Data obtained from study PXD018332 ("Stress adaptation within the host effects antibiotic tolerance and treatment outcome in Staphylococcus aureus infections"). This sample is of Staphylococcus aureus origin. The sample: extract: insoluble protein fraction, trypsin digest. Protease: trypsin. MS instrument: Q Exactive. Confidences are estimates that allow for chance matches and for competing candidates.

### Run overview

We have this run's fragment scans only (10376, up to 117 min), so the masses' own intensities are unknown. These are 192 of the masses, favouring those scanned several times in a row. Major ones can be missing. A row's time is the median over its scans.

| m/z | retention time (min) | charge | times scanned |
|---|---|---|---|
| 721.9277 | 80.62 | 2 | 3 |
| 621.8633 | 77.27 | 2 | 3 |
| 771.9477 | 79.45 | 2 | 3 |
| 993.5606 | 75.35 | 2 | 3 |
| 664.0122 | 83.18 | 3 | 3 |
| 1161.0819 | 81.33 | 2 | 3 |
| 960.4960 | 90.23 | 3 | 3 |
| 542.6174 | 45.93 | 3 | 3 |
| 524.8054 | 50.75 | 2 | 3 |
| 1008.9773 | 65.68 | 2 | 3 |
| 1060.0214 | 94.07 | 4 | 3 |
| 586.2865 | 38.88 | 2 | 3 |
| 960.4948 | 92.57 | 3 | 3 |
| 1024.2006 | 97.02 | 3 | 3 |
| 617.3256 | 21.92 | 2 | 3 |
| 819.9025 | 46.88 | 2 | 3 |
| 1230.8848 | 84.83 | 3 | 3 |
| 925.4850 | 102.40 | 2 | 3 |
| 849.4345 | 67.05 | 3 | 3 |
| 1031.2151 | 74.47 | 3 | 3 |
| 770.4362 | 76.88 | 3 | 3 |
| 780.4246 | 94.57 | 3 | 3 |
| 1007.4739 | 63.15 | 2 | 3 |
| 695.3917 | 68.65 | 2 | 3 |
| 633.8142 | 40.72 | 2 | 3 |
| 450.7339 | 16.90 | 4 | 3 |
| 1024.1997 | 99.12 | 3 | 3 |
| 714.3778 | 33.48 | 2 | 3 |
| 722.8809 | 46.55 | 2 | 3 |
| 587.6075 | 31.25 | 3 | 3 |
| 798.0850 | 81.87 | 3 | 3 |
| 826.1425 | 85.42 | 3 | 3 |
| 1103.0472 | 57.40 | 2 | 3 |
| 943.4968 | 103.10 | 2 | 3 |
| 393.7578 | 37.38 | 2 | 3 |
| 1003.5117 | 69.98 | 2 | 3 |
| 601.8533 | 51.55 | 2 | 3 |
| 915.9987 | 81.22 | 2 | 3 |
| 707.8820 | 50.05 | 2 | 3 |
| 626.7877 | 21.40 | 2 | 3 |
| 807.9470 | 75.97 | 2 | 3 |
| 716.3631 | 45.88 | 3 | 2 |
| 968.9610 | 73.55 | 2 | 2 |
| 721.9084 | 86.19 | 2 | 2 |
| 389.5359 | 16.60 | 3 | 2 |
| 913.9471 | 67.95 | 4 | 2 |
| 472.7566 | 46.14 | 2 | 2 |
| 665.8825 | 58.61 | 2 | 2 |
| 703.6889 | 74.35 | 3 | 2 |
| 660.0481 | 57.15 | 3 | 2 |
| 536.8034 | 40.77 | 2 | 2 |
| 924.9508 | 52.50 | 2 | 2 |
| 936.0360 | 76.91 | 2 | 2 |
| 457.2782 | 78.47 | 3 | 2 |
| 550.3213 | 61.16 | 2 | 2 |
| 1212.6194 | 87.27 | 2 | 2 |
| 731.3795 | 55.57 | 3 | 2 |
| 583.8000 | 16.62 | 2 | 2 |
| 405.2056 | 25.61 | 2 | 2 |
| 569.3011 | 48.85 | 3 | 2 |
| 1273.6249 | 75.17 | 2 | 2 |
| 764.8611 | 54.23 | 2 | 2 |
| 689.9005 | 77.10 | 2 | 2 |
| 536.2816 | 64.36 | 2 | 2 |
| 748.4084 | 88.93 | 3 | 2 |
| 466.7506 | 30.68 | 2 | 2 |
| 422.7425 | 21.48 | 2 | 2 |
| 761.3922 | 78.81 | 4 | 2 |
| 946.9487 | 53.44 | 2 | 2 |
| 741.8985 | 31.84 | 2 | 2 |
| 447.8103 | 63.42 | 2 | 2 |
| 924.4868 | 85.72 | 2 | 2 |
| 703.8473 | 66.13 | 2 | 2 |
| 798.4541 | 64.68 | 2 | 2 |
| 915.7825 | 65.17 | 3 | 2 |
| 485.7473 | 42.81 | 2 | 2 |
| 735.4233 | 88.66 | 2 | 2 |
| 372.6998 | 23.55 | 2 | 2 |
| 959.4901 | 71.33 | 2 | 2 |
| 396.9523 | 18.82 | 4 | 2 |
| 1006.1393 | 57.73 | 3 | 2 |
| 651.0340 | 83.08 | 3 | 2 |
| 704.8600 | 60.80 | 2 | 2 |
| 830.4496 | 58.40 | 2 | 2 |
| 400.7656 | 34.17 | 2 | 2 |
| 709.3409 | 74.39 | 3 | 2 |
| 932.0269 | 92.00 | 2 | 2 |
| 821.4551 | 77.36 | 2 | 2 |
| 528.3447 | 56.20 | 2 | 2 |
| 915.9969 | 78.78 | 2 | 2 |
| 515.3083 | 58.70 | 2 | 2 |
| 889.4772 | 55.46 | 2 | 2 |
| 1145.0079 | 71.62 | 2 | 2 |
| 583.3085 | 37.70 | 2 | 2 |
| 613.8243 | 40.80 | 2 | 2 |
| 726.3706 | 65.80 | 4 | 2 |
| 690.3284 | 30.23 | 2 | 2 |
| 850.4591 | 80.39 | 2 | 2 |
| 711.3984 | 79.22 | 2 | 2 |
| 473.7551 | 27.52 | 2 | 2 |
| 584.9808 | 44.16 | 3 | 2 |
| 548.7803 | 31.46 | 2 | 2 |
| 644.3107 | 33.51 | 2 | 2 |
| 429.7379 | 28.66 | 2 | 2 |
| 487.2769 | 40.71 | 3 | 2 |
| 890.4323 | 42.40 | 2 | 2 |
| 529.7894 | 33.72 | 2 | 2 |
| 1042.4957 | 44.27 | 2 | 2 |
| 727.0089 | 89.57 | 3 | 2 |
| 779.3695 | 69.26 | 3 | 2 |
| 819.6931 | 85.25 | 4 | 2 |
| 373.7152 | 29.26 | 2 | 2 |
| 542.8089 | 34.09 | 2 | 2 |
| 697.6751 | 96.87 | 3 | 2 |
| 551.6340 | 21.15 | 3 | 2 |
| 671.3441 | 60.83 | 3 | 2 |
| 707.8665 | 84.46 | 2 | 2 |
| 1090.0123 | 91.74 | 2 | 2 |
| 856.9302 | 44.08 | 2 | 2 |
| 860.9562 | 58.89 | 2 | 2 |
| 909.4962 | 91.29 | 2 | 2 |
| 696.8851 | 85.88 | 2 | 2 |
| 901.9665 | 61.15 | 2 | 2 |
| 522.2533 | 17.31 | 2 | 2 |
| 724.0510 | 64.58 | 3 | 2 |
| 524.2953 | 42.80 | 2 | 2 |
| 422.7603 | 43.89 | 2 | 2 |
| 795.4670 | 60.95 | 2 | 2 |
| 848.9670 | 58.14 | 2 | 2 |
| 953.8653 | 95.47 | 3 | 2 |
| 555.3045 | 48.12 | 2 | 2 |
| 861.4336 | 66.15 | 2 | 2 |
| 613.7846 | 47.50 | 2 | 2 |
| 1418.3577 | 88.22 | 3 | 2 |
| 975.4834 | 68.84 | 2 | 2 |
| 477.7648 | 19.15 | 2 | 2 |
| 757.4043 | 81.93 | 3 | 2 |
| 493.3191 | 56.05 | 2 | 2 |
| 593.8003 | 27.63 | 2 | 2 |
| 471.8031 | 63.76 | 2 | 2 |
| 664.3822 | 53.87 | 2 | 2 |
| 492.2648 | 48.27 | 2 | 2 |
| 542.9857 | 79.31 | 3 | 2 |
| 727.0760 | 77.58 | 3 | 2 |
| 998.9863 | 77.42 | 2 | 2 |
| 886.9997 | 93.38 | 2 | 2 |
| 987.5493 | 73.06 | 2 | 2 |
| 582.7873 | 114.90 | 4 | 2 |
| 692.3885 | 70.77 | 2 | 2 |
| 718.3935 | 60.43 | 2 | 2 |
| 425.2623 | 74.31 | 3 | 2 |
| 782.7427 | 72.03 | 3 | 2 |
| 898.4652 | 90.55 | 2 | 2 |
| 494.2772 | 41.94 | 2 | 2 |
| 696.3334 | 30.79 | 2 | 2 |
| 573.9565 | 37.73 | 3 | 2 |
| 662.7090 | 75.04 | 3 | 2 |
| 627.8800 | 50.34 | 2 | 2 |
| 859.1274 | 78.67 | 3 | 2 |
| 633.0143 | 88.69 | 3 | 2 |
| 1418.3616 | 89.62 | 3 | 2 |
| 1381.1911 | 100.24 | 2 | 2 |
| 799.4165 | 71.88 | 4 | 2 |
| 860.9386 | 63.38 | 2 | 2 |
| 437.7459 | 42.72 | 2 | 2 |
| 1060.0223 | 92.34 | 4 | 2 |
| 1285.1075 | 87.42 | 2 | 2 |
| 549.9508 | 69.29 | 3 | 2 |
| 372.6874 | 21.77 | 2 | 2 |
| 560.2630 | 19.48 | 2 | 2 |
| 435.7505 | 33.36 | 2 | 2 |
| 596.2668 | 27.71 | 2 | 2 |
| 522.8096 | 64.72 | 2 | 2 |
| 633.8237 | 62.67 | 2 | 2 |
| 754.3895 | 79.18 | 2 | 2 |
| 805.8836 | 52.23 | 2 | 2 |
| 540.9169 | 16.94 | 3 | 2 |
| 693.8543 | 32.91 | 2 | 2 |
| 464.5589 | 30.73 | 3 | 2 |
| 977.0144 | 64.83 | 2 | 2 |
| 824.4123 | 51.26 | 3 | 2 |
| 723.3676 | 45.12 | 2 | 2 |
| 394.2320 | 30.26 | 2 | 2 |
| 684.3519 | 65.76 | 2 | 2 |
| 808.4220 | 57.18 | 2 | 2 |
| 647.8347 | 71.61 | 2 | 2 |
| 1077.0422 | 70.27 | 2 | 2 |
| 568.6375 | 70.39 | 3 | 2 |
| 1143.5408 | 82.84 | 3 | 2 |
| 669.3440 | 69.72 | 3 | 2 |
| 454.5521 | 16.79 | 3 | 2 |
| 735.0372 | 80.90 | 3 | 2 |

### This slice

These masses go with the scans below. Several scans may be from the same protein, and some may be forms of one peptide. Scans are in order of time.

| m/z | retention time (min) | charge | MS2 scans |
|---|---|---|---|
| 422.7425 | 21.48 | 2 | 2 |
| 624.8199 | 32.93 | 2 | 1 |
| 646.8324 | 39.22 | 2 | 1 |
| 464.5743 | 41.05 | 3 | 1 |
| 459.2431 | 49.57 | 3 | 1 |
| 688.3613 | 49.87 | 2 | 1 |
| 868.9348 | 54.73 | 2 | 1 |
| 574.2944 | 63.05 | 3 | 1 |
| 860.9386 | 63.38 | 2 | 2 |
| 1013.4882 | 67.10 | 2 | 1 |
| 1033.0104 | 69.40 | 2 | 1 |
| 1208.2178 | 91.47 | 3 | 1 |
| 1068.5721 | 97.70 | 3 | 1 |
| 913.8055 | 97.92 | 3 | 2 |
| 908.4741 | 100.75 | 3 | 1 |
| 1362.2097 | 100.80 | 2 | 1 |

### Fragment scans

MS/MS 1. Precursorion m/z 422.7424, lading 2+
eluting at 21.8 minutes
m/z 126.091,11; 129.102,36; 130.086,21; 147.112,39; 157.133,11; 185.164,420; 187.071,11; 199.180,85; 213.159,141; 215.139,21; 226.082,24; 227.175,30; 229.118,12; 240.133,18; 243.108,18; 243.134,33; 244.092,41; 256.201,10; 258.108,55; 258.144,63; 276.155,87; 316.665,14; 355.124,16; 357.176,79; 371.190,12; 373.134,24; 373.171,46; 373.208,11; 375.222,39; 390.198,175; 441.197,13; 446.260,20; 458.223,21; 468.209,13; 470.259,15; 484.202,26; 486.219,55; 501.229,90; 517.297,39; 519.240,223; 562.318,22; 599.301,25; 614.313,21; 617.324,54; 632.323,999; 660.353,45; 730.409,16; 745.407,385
Annotation:
147.112	y(1)
276.155	y(2)
390.198	y(3)
519.240	y(4)
632.323	y(5)
316.665	y(5)++
745.407	y(6)
373.208	y(6)++
213.159	b(2)
129.102	y(1)-H2O
130.086	y(1)-NH3
258.144	y(2)-H2O
373.171	y(3)-NH3
501.229	y(4)-H2O
614.313	y(5)-H2O
185.164	a(2)
199.180	internal LI-CO
215.139	internal IE-CO
226.082	internal EN-H2O
227.175	internal LI
243.134	internal IE
244.092	internal EN
355.124	internal ENE-H2O
357.176	internal IEN
373.134	internal ENE
470.259	internal LIEN
486.219	internal IENE
Assignment: VLIENEK, probability 0.65; VIDAAVEK, probability 0.25
Different peptides fit this precursor.

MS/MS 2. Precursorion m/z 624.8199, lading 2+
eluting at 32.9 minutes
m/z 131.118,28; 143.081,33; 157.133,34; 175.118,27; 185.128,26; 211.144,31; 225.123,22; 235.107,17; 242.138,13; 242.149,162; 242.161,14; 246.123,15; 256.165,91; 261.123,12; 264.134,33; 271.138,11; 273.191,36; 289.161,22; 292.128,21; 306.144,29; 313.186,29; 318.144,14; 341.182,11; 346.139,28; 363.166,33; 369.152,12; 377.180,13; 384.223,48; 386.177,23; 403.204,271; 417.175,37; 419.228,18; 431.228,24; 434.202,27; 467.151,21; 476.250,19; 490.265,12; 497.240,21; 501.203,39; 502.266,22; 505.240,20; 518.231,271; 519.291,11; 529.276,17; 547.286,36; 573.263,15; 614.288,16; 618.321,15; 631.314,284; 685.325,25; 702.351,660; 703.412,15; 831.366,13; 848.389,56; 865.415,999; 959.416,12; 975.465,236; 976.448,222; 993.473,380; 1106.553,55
Annotation:
175.118	y(1)
289.161	y(2)
403.204	y(3)
518.231	y(4)
631.314	y(5)
702.351	y(6)
865.415	y(7)
993.473	y(8)
497.240	y(8)++
1106.553	y(9)
143.081	b(2)
256.165	b(3)
384.223	b(4)
547.286	b(5)
618.321	b(6)
386.177	y(3)-NH3
501.203	y(4)-NH3
614.288	y(5)-NH3
685.325	y(6)-NH3
848.389	y(7)-NH3
975.465	y(8)-H2O
976.448	y(8)-NH3
529.276	b(5)-H2O
519.291	a(5)
157.133	internal AI-CO
185.128	internal AI
235.107	internal YA
242.149	internal IQ
264.134	internal QY-CO
292.128	internal QY
313.186	internal AIQ
363.166	internal QYA
476.250	internal AIQY
Assignment: AAIQYAIDNNR, probability 0.99
Protein: Isocitrate dehydrogenase [NADP] (icd, P65099)

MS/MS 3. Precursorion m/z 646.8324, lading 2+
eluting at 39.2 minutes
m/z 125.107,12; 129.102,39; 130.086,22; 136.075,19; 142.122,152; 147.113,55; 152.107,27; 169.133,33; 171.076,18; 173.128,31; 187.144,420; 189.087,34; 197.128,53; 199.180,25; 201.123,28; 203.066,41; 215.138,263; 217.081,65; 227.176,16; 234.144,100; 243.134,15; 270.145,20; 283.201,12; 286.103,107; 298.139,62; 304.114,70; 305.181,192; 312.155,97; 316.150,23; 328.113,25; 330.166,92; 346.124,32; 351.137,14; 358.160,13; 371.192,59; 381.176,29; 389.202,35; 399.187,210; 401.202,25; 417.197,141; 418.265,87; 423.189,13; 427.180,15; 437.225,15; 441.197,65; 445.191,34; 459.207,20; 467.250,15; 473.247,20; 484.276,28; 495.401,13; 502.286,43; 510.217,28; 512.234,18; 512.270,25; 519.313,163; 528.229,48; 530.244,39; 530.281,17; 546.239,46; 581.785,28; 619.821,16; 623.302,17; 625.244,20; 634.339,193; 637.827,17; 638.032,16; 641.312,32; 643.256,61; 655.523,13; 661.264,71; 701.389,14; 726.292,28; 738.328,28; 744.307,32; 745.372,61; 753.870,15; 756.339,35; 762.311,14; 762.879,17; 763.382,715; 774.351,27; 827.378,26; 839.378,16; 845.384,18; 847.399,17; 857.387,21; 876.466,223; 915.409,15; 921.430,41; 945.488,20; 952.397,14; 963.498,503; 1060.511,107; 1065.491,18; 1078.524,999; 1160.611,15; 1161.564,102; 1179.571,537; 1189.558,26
Annotation:
147.113	y(1)
234.144	y(2)
305.181	y(3)
418.265	y(4)
519.313	y(5)
634.339	y(6)
763.382	y(7)
876.466	y(8)
963.498	y(9)
1078.524	y(10)
1179.571	y(11)
215.138	b(2)
330.166	b(3)
417.197	b(4)
530.281	b(5)
774.351	b(7)
129.102	y(1)-H2O
130.086	y(1)-NH3
502.286	y(5)-NH3
745.372	y(7)-H2O
945.488	y(9)-H2O
473.247	y(9)-H2O++
1060.511	y(10)-H2O
1161.564	y(11)-H2O
197.128	b(2)-H2O
312.155	b(3)-H2O
399.187	b(4)-H2O
512.270	b(5)-H2O
641.312	b(6)-H2O
756.339	b(7)-H2O
857.387	b(8)-H2O
187.144	a(2)
389.202	a(4)
637.827	precursor-H2O++
173.128	internal SI-CO
189.087	internal TD-CO
201.123	internal SI
203.066	internal DS
217.081	internal TD
243.134	internal IE
286.103	internal TDS-H2O
298.139	internal DSI-H2O
304.114	internal TDS
316.150	internal DSI
328.113	internal EDT-H2O
346.124	internal EDT
358.160	internal IED
401.202	internal DTIA
445.191	internal DSIE
459.207	internal IEDT
Assignment: ITDSIEDTIASK, probability 0.99
Protein: Isocitrate dehydrogenase [NADP] (icd, P65099)

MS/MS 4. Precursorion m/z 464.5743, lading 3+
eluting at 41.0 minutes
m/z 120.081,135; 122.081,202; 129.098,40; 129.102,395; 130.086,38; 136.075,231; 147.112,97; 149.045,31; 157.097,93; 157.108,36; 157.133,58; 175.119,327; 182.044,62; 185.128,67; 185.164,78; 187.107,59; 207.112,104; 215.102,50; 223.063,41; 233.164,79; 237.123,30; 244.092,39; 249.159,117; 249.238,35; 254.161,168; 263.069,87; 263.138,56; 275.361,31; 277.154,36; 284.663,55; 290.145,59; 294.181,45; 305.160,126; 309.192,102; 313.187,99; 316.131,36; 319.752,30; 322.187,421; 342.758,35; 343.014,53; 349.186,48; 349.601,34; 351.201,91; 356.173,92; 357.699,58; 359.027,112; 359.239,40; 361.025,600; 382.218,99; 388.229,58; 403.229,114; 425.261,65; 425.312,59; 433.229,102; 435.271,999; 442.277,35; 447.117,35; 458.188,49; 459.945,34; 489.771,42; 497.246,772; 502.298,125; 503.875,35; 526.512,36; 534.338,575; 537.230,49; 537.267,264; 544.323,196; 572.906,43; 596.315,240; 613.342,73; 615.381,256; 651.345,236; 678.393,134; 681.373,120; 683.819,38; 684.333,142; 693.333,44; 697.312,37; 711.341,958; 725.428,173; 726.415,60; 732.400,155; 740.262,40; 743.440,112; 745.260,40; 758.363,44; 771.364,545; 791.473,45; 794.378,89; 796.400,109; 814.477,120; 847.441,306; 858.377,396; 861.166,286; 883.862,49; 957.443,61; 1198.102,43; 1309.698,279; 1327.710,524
Annotation:
175.119	y(1)
322.187	y(2)
435.271	y(3)
534.338	y(4)
681.373	y(5)
796.400	y(6)
254.161	b(2)
382.218	b(3)
497.246	b(4)
596.315	b(5)
711.341	b(6)
356.173	b(6)++
858.377	b(7)
957.443	b(8)
157.108	y(1)-H2O
305.160	y(2)-NH3
732.400	y(6)-CH4SO
290.145	b(5)-NH3++
693.333	b(6)-H2O
794.378	b(7)-CH4SO
458.188	internal QDVD
120.081	imm(F)
Assignment: RPQDVDM[+15.9949]VIFR, probability 0.99
Protein: Isocitrate dehydrogenase [NADP] (icd, P65099)
Probably mixed in: GVSFGEGFK (2+), giving y(1) 147.112, b(2) 157.097, y(2) 294.181, y(3) 351.201, y(5) 537.267, y(6) 684.333, y(7) 771.364

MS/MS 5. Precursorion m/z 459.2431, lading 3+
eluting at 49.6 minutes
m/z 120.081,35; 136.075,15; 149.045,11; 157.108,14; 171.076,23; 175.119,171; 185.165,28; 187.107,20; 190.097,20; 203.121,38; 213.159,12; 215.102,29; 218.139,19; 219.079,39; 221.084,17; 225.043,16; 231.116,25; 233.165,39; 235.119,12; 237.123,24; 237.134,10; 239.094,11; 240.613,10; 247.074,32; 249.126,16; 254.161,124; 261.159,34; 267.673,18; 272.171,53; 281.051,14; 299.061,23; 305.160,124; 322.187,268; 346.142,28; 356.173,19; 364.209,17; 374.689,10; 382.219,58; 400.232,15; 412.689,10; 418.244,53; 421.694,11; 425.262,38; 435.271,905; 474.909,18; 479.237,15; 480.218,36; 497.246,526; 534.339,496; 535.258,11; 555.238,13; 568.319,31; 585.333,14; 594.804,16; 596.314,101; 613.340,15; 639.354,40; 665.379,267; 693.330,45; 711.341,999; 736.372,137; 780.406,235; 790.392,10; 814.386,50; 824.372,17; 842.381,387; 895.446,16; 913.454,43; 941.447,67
Relative to scan 4, this peptide measures about 15.99 Da lighter. Shared peaks include that scan's b(4), b(5), b(6), b(6)++, y(1), y(2), y(3) and y(4). Shifted by that mass: scan 4's b(7) to 842.381, b(8) to 941.447, y(5) to 665.379, y(6) to 780.406.
Annotation:
175.119	y(1)
322.187	y(2)
435.271	y(3)
218.139	y(3)++
534.339	y(4)
267.673	y(4)++
665.379	y(5)
780.406	y(6)
254.161	b(2)
382.219	b(3)
497.246	b(4)
249.126	b(4)++
596.314	b(5)
711.341	b(6)
356.173	b(6)++
842.381	b(7)
421.694	b(7)++
941.447	b(8)
157.108	y(1)-H2O
305.160	y(2)-NH3
418.244	y(3)-NH3
237.134	b(2)-NH3
364.209	b(3)-H2O
479.237	b(4)-H2O
480.218	b(4)-NH3
240.613	b(4)-NH3++
693.330	b(6)-H2O
824.372	b(7)-H2O
412.689	b(7)-H2O++
568.319	a(5)
814.386	a(7)
913.454	a(8)
185.165	internal VI-CO
187.107	internal DV-CO
203.121	internal MV-CO
213.159	internal VI
215.102	internal DV
219.079	internal DM-CO
231.116	internal MV
233.165	internal IF-CO
247.074	internal DM
261.159	internal IF
346.142	internal VDM
555.238	internal PQDVD
120.081	imm(F)
Assignment: RPQDVDMVIFR, probability 0.99
Protein: Isocitrate dehydrogenase [NADP] (icd, P65099)

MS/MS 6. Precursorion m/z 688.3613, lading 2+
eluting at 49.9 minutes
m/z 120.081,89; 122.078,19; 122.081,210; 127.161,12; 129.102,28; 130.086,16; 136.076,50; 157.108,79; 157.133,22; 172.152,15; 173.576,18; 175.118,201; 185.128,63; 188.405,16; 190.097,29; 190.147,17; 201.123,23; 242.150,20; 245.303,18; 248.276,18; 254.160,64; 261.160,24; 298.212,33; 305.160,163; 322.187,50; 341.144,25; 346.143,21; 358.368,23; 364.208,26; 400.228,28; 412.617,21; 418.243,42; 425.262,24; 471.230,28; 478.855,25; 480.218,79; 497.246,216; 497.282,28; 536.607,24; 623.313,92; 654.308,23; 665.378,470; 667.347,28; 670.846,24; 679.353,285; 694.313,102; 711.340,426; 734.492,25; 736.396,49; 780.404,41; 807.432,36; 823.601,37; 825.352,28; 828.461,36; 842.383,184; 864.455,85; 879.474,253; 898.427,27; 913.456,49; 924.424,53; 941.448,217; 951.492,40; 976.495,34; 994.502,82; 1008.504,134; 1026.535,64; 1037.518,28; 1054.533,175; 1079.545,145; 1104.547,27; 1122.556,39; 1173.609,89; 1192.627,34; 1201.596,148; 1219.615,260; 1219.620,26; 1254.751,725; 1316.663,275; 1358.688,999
Same neutral mass as scan 5, in a different charge state and at about the same time. Recurring here: that scan's b(4), b(6), b(7), b(8), y(1), y(2), y(5) and y(6).
Annotation:
175.118	y(1)
322.187	y(2)
665.378	y(5)
780.404	y(6)
879.474	y(7)
994.502	y(8)
1122.556	y(9)
1219.615	y(10)
254.160	b(2)
497.246	b(4)
711.340	b(6)
842.383	b(7)
941.448	b(8)
471.230	b(8)++
1054.533	b(9)
1201.596	b(10)
157.108	y(1)-H2O
305.160	y(2)-NH3
418.243	y(3)-NH3
976.495	y(8)-H2O
1104.547	y(9)-H2O
364.208	b(3)-H2O
480.218	b(4)-NH3
694.313	b(6)-NH3
825.352	b(7)-NH3
924.424	b(8)-NH3
913.456	a(8)
1026.535	a(9)
1173.609	a(10)
679.353	precursor-H2O++
261.160	internal IF
341.144	internal PQD
346.143	internal VDM
120.081	imm(F)
Assignment: RPQDVDMVIFR, probability 0.99
Protein: Isocitrate dehydrogenase [NADP] (icd, P65099)

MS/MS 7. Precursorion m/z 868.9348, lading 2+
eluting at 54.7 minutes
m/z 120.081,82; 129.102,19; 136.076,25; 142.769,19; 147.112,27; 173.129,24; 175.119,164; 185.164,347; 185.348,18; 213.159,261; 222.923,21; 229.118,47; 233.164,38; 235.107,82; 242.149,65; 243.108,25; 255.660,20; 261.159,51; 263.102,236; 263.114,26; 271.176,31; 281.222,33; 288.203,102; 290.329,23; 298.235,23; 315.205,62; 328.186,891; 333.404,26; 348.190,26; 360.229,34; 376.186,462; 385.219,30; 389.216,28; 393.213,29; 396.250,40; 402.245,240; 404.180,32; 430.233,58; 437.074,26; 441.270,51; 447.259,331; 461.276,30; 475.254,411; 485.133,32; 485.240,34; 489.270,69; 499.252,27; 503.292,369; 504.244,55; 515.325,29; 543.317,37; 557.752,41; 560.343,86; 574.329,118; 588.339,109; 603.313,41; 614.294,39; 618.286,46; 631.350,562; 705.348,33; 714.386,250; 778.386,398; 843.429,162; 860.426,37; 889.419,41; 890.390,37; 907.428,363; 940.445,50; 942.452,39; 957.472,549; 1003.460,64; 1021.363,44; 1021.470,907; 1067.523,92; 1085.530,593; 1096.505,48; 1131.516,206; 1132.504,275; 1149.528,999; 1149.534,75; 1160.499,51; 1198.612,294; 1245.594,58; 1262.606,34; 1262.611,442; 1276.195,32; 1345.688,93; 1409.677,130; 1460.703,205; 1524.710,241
Annotation:
175.119	y(1)
288.203	y(2)
402.245	y(3)
503.292	y(4)
574.329	y(5)
631.350	y(6)
778.386	y(7)
907.428	y(8)
1021.470	y(9)
1149.534	y(10)
1262.611	y(11)
1409.677	y(12)
705.348	y(12)++
1524.710	y(13)
213.159	b(2)
328.186	b(3)
475.254	b(4)
588.339	b(5)
271.176	y(2)-NH3
385.219	y(3)-NH3
714.386	y(7)-CH4SO
843.429	y(8)-CH4SO
889.419	y(8)-H2O
957.472	y(9)-CH4SO
1003.460	y(9)-H2O
1085.530	y(10)-CH4SO
1131.516	y(10)-H2O
1132.504	y(10)-NH3
1198.612	y(11)-CH4SO
1245.594	y(11)-NH3
1345.688	y(12)-CH4SO
1460.703	y(13)-CH4SO
942.452	b(8)-NH3
185.164	a(2)
447.259	a(4)
560.343	a(5)
860.426	precursor-NH3++
229.118	internal ID
233.164	internal FL-CO
235.107	internal DF-CO
242.149	internal LQ
243.108	internal QN
261.159	internal FL
263.102	internal DF
376.186	internal IDF
389.216	internal FLQ
489.270	internal IDFL
504.244	internal DFLQ
120.081	imm(F)
Assignment: VIDFLQNEM[+15.9949]GATNIR, probability 0.99
Protein: Isocitrate dehydrogenase [NADP] (icd, P65099)

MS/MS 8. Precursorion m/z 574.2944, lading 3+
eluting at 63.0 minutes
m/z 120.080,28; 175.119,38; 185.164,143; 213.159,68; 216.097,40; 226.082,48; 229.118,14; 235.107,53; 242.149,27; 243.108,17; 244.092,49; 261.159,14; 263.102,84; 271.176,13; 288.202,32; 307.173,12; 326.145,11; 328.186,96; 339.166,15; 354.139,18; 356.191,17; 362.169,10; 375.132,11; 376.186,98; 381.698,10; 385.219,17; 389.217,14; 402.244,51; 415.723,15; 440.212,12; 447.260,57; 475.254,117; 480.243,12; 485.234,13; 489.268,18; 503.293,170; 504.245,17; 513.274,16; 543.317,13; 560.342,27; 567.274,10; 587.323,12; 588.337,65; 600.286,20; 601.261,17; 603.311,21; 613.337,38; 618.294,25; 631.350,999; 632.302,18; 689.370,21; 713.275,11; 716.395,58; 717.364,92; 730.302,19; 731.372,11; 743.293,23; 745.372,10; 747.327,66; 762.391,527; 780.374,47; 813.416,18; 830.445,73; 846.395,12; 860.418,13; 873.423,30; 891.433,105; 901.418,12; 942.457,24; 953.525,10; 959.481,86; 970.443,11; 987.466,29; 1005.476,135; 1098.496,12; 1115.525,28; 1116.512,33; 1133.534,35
Relative to scan 7, this peptide measures about 15.99 Da lighter. The peaks in common include that scan's b(3), b(4), b(5), y(1), y(2), y(3), y(4) and y(6). Moved by the same mass: that scan's y(7) to 762.391, y(8) to 891.433, y(9) to 1005.476, y(10) to 1133.534.
Annotation:
175.119	y(1)
288.202	y(2)
402.244	y(3)
503.293	y(4)
631.350	y(6)
762.391	y(7)
381.698	y(7)++
891.433	y(8)
1005.476	y(9)
1133.534	y(10)
567.274	y(10)++
213.159	b(2)
328.186	b(3)
475.254	b(4)
588.337	b(5)
716.395	b(6)
830.445	b(7)
959.481	b(8)
271.176	y(2)-NH3
385.219	y(3)-NH3
613.337	y(6)-H2O
307.173	y(6)-H2O++
873.423	y(8)-H2O
987.466	y(9)-H2O
1115.525	y(10)-H2O
1116.512	y(10)-NH3
813.416	b(7)-NH3
942.457	b(8)-NH3
185.164	a(2)
447.260	a(4)
560.342	a(5)
216.097	internal TN
226.082	internal NE-H2O
229.118	internal ID
235.107	internal DF-CO
242.149	internal LQ
243.108	internal QN
244.092	internal NE
261.159	internal FL
263.102	internal DF
356.191	internal LQN
375.132	internal NEM
376.186	internal IDF
389.217	internal FLQ
485.234	internal LQNE
489.268	internal IDFL
504.245	internal DFLQ
120.080	imm(F)
Assignment: VIDFLQNEMGATNIR, probability 0.99
Protein: Isocitrate dehydrogenase [NADP] (icd, P65099)

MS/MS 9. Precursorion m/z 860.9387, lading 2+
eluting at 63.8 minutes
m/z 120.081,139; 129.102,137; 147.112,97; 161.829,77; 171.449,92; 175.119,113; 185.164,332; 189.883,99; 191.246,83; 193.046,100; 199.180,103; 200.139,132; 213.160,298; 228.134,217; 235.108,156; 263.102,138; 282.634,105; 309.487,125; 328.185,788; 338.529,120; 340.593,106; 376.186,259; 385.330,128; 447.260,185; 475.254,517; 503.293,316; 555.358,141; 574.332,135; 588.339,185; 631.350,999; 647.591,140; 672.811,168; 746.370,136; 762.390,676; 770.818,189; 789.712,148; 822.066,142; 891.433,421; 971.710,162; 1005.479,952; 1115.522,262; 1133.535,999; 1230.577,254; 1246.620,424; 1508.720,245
Same neutral mass as scan 8, in a different charge state. Recurring here: scan 8's b(5), y(1), y(4), y(6), y(7), y(8), y(9) and y(10).
Annotation:
175.119	y(1)
503.293	y(4)
574.332	y(5)
631.350	y(6)
762.390	y(7)
891.433	y(8)
1005.479	y(9)
1133.535	y(10)
1246.620	y(11)
1508.720	y(13)
213.160	b(2)
328.185	b(3)
475.254	b(4)
588.339	b(5)
1115.522	y(10)-H2O
185.164	a(2)
447.260	a(4)
200.139	internal NI-CO
228.134	internal NI
235.108	internal DF-CO
263.102	internal DF
376.186	internal IDF
120.081	imm(F)
Assignment: VIDFLQNEMGATNIR, probability 0.99
Protein: Isocitrate dehydrogenase [NADP] (icd, P65099)

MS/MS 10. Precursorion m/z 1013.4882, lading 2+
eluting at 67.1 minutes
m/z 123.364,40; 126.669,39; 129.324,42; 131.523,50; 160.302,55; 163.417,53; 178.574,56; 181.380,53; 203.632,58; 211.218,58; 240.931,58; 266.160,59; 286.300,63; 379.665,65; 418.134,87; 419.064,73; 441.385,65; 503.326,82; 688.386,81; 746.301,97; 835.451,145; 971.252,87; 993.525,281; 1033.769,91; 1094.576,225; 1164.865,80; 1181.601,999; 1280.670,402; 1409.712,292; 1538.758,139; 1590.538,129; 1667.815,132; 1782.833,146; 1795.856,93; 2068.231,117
Annotation:
688.386	y(6)
835.451	y(7)
993.525	y(9)
1094.576	y(10)
1181.601	y(11)
1280.670	y(12)
1409.712	y(13)
1538.758	y(14)
746.301	b(7)
Assignment: LMDGAEEVSTSAFADELIK, probability 0.90
Protein: Isocitrate dehydrogenase [NADP] (icd, P65099)

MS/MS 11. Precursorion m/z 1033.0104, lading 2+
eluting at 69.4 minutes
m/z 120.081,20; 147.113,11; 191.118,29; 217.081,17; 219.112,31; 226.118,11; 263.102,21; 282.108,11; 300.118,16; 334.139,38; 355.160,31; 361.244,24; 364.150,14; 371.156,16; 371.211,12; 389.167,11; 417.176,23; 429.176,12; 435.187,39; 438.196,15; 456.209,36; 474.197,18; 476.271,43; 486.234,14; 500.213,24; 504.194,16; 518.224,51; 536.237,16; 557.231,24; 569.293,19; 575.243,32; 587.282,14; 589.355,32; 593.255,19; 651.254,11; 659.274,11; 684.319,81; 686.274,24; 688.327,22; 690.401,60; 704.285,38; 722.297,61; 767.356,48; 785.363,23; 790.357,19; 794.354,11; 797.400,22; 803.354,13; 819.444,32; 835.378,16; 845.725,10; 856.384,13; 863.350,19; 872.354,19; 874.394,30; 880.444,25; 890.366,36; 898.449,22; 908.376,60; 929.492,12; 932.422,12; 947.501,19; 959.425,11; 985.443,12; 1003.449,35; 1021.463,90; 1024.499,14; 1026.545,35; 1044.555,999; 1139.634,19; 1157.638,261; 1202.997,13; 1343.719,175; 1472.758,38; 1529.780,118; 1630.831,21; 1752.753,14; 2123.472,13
Annotation:
147.113	y(1)
361.244	y(3)
476.271	y(4)
589.355	y(5)
690.401	y(6)
819.444	y(7)
947.501	y(8)
1044.555	y(9)
1157.638	y(10)
1343.719	y(11)
1472.758	y(12)
1529.780	y(13)
1630.831	y(14)
219.112	b(2)
334.139	b(3)
435.187	b(4)
536.237	b(5)
593.255	b(6)
722.297	b(7)
908.376	b(8)
1021.463	b(9)
929.492	y(8)-H2O
1026.545	y(9)-H2O
1139.634	y(10)-H2O
417.176	b(4)-H2O
518.224	b(5)-H2O
575.243	b(6)-H2O
704.285	b(7)-H2O
890.366	b(8)-H2O
1003.449	b(9)-H2O
191.118	a(2)
1024.499	precursor-NH3++
217.081	internal DT
226.118	internal PQ
263.102	internal FD
355.160	internal PQE
364.150	internal FDT
389.167	internal TTGE
456.209	internal PQET
474.197	internal TGEW
486.234	internal GEWL
569.293	internal PQETL
684.319	internal PQETLD
120.081	imm(F)
Assignment: AFDTTGEWLPQETLDTIK, probability 0.99
Protein: Isocitrate dehydrogenase [NADP] (icd, P65099)

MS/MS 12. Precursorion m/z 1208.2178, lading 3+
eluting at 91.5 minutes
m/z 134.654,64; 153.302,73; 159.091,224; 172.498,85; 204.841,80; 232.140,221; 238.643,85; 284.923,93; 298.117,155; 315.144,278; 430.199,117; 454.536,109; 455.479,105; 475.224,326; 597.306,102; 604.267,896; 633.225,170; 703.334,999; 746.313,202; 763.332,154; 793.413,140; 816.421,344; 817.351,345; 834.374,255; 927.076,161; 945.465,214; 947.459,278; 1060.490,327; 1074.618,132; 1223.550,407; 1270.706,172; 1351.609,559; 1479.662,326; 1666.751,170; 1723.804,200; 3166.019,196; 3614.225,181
Annotation:
232.140	y(2)
475.224	y(4)
604.267	y(5)
703.334	y(6)
816.421	y(7)
945.465	y(8)
1060.490	y(9)
1223.550	y(10)
1351.609	y(11)
1479.662	y(12)
315.144	b(2)
763.332	b(6)
834.374	b(7)
947.459	b(8)
298.117	b(2)-NH3
633.225	b(5)-NH3
746.313	b(6)-NH3
817.351	b(7)-NH3
159.091	imm(W)
Assignment: QWGYDLALSEFGDQVFTWQQYDEIVENEGR, probability 0.90
Protein: Isocitrate dehydrogenase [NADP] (icd, P65099)

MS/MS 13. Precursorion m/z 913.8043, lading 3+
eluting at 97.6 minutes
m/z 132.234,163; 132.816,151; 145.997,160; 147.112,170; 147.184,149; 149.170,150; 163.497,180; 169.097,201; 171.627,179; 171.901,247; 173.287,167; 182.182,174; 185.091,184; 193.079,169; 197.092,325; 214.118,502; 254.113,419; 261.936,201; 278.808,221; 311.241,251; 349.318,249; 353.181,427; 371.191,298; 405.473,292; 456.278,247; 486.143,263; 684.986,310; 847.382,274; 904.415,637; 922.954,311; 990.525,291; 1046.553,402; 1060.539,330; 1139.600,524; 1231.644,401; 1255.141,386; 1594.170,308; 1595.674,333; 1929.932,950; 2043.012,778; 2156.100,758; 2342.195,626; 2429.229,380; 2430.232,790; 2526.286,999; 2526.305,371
Annotation:
147.112	y(1)
904.415	y(8)
1929.932	y(17)
2043.012	y(18)
2156.100	y(19)
2342.195	y(21)
2429.229	y(22)
2526.286	y(23)
214.118	b(2)
1255.141	y(23)-NH3++
197.092	b(2)-NH3
185.091	internal PS
371.191	internal PSSV
2430.232	y(22) isotope
Assignment: VNPSSVILSSVLM[+15.9949]LEHLGWQEAADK, probability 0.90
Protein: Isocitrate dehydrogenase [NADP] (icd, P65099)

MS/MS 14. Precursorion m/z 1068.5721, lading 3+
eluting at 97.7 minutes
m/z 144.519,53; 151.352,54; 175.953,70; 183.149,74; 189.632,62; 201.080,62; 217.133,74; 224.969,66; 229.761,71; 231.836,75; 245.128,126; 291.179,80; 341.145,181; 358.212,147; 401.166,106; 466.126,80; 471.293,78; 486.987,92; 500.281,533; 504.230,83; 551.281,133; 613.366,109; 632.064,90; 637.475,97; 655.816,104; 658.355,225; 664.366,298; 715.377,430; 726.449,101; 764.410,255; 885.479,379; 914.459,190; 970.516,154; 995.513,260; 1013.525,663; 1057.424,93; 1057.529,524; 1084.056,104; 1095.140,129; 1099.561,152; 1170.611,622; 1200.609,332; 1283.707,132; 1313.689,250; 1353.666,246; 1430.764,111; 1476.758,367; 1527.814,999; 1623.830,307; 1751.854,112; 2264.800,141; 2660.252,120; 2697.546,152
Annotation:
658.355	y(5)
715.377	y(6)
885.479	y(8)
1057.529	y(10)
1170.611	y(11)
1283.707	y(12)
1430.764	y(13)
1527.814	y(14)
764.410	y(14)++
914.459	b(9)
1013.525	b(10)
1353.666	b(13)
995.513	b(10)-H2O
217.133	internal PF-CO
245.128	internal PF
341.145	internal PNE
358.212	internal IPF
471.293	internal IIPF
551.281	internal PNEPI
664.366	internal PNEPII
Assignment: ITQGTEGLNVPNEPIIPFIIGDGIGPDIWK, probability 0.90
Protein: Isocitrate dehydrogenase [NADP] (icd, P65099)
Probably mixed in: DVADIFYLTEEDLLPLDR (2+), giving b(4) 401.166, y(4) 500.281, y(5) 613.366, y(6) 726.449, y(8) 970.516, y(9) 1099.561, y(10) 1200.609, y(11) 1313.689, y(12) 1476.758, y(13) 1623.830

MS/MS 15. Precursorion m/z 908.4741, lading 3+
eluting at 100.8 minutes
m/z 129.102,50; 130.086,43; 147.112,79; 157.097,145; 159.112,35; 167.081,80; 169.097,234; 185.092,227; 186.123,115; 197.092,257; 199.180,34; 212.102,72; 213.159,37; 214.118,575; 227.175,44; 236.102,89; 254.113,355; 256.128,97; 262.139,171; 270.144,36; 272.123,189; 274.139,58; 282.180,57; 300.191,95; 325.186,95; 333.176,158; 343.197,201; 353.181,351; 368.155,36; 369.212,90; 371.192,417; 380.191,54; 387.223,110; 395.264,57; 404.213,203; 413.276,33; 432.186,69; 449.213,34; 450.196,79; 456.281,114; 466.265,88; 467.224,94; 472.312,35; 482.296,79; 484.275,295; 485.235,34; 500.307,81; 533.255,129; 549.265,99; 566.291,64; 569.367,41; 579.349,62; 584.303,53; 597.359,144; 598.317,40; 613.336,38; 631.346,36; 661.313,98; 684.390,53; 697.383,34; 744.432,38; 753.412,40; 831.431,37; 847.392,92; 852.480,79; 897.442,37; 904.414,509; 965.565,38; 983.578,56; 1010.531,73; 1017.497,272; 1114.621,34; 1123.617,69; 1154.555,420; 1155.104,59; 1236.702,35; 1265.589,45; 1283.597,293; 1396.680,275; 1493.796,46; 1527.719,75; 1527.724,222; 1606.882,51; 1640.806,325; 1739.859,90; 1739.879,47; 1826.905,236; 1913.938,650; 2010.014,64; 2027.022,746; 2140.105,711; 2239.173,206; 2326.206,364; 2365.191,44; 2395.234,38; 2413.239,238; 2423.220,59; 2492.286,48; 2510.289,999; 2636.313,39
Relative to scan 13, this peptide measures about 15.99 Da lighter. Shared peaks include that scan's b(2), y(1) and y(8). Shifted by that mass: that scan's y(17) to 1913.938, y(18) to 2027.022, y(19) to 2140.105, y(21) to 2326.206, y(22) to 2413.239.
Annotation:
147.112	y(1)
262.139	y(2)
333.176	y(3)
404.213	y(4)
533.255	y(5)
661.313	y(6)
847.392	y(7)
904.414	y(8)
1017.497	y(9)
1154.555	y(10)
1283.597	y(11)
1396.680	y(12)
1527.724	y(13)
1640.806	y(14)
1739.879	y(15)
1826.905	y(16)
1913.938	y(17)
2027.022	y(18)
2140.105	y(19)
2239.173	y(20)
2326.206	y(21)
2413.239	y(22)
2510.289	y(23)
214.118	b(2)
485.235	b(5)
584.303	b(6)
697.383	b(7)
129.102	y(1)-H2O
130.086	y(1)-NH3
1265.589	y(11)-H2O
2395.234	y(22)-H2O
2492.286	y(23)-H2O
197.092	b(2)-NH3
380.191	b(4)-H2O
467.224	b(5)-H2O
566.291	b(6)-H2O
186.123	a(2)
157.097	internal PS-CO
167.081	internal PS-H2O
185.092	internal PS
199.180	internal IL-CO
212.102	internal NP
213.159	internal VI
227.175	internal IL
254.113	internal PSS-H2O
256.128	internal SSV-H2O
272.123	internal PSS
274.139	internal SSV
282.180	internal SVI-H2O
300.191	internal SVI
371.192	internal PSSV
387.223	internal SSVI
413.276	internal SVIL
484.275	internal PSSVI
597.359	internal PSSVIL
Assignment: VNPSSVILSSVLMLEHLGWQEAADK, probability 0.99
Protein: Isocitrate dehydrogenase [NADP] (icd, P65099)

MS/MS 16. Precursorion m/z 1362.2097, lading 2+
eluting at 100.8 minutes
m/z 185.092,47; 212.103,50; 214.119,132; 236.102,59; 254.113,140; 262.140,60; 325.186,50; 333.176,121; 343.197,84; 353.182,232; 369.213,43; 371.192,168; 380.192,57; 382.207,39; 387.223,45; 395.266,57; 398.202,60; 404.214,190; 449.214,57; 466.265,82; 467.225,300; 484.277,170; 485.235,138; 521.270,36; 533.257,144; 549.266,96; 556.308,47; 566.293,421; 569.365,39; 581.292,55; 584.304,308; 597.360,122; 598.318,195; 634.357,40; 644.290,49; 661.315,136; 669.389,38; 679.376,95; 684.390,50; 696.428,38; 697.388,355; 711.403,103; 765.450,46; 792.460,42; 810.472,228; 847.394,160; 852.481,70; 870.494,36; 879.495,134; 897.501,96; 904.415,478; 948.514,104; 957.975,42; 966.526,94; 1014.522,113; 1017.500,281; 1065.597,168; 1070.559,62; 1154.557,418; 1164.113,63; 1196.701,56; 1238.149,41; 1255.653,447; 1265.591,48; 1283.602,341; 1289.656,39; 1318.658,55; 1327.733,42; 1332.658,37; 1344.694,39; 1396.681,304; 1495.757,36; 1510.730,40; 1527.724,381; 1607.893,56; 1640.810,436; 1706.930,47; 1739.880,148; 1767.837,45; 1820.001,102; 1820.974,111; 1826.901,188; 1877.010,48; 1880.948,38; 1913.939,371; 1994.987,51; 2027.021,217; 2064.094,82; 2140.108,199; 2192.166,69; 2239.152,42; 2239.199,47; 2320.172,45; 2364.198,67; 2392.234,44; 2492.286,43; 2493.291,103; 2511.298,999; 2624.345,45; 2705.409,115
The same neutral mass as scan 15, at another charge and at about the same time. Shared peaks include scan 15's y(12), y(13), y(14), y(15), y(16), y(17), y(18) and y(19).
Annotation:
262.140	y(2)
333.176	y(3)
404.214	y(4)
533.257	y(5)
661.315	y(6)
847.394	y(7)
904.415	y(8)
1017.500	y(9)
1154.557	y(10)
1283.602	y(11)
1396.681	y(12)
1527.724	y(13)
1640.810	y(14)
1739.880	y(15)
1826.901	y(16)
1913.939	y(17)
2027.021	y(18)
2140.108	y(19)
1070.559	y(19)++
1255.653	y(23)++
2624.345	y(24)
214.119	b(2)
398.202	b(4)
485.235	b(5)
584.304	b(6)
697.388	b(7)
810.472	b(8)
897.501	b(9)
1327.733	b(13)
1820.001	b(17)
1877.010	b(18)
644.290	y(6)-NH3
1265.591	y(11)-H2O
2492.286	y(23)-H2O
2493.291	y(23)-NH3
380.192	b(4)-H2O
467.225	b(5)-H2O
566.293	b(6)-H2O
679.376	b(7)-H2O
792.460	b(8)-H2O
879.495	b(9)-H2O
966.526	b(10)-H2O
1065.597	b(11)-H2O
556.308	a(6)
669.389	a(7)
185.092	internal PS
212.103	internal NP
371.192	internal PSSV
387.223	internal SSVI
484.277	internal PSSVI
597.360	internal PSSVIL
Assignment: VNPSSVILSSVLMLEHLGWQEAADK, probability 0.99
Protein: Isocitrate dehydrogenase [NADP] (icd, P65099)

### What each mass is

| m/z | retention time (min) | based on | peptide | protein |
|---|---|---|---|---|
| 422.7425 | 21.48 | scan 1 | VLIENEK (uncertain) | - |
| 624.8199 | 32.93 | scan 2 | AAIQYAIDNNR | icd |
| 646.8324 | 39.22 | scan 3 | ITDSIEDTIASK | icd |
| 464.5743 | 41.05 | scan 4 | RPQDVDM[+15.9949]VIFR | icd |
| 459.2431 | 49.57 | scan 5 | RPQDVDMVIFR | icd |
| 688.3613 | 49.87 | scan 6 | RPQDVDMVIFR | icd |
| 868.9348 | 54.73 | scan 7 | VIDFLQNEM[+15.9949]GATNIR | icd |
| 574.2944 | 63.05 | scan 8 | VIDFLQNEMGATNIR | icd |
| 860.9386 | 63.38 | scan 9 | VIDFLQNEMGATNIR | icd |
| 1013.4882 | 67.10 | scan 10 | LMDGAEEVSTSAFADELIK | icd |
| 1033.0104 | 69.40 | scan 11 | AFDTTGEWLPQETLDTIK | icd |
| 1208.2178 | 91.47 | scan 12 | QWGYDLALSEFGDQVFTWQQYDEIVENEGR | icd |
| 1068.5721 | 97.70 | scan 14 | ITQGTEGLNVPNEPIIPFIIGDGIGPDIWK | icd |
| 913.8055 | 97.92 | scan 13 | VNPSSVILSSVLM[+15.9949]LEHLGWQEAADK | icd |
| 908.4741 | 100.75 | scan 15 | VNPSSVILSSVLMLEHLGWQEAADK | icd |
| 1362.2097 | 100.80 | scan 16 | VNPSSVILSSVLMLEHLGWQEAADK | icd |

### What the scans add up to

- Scans 2, 3, 4, 5, 6, 7, 8, 9, 10, 11, 12, 13, 14, 15 and 16: 9 peptides of Isocitrate dehydrogenase [NADP] (icd, P65099). These scans cover residues 6-35, 66-83, 133-143, 165-179, 202-212, 233-262, 356-392 and 401-419 of its 422 residues.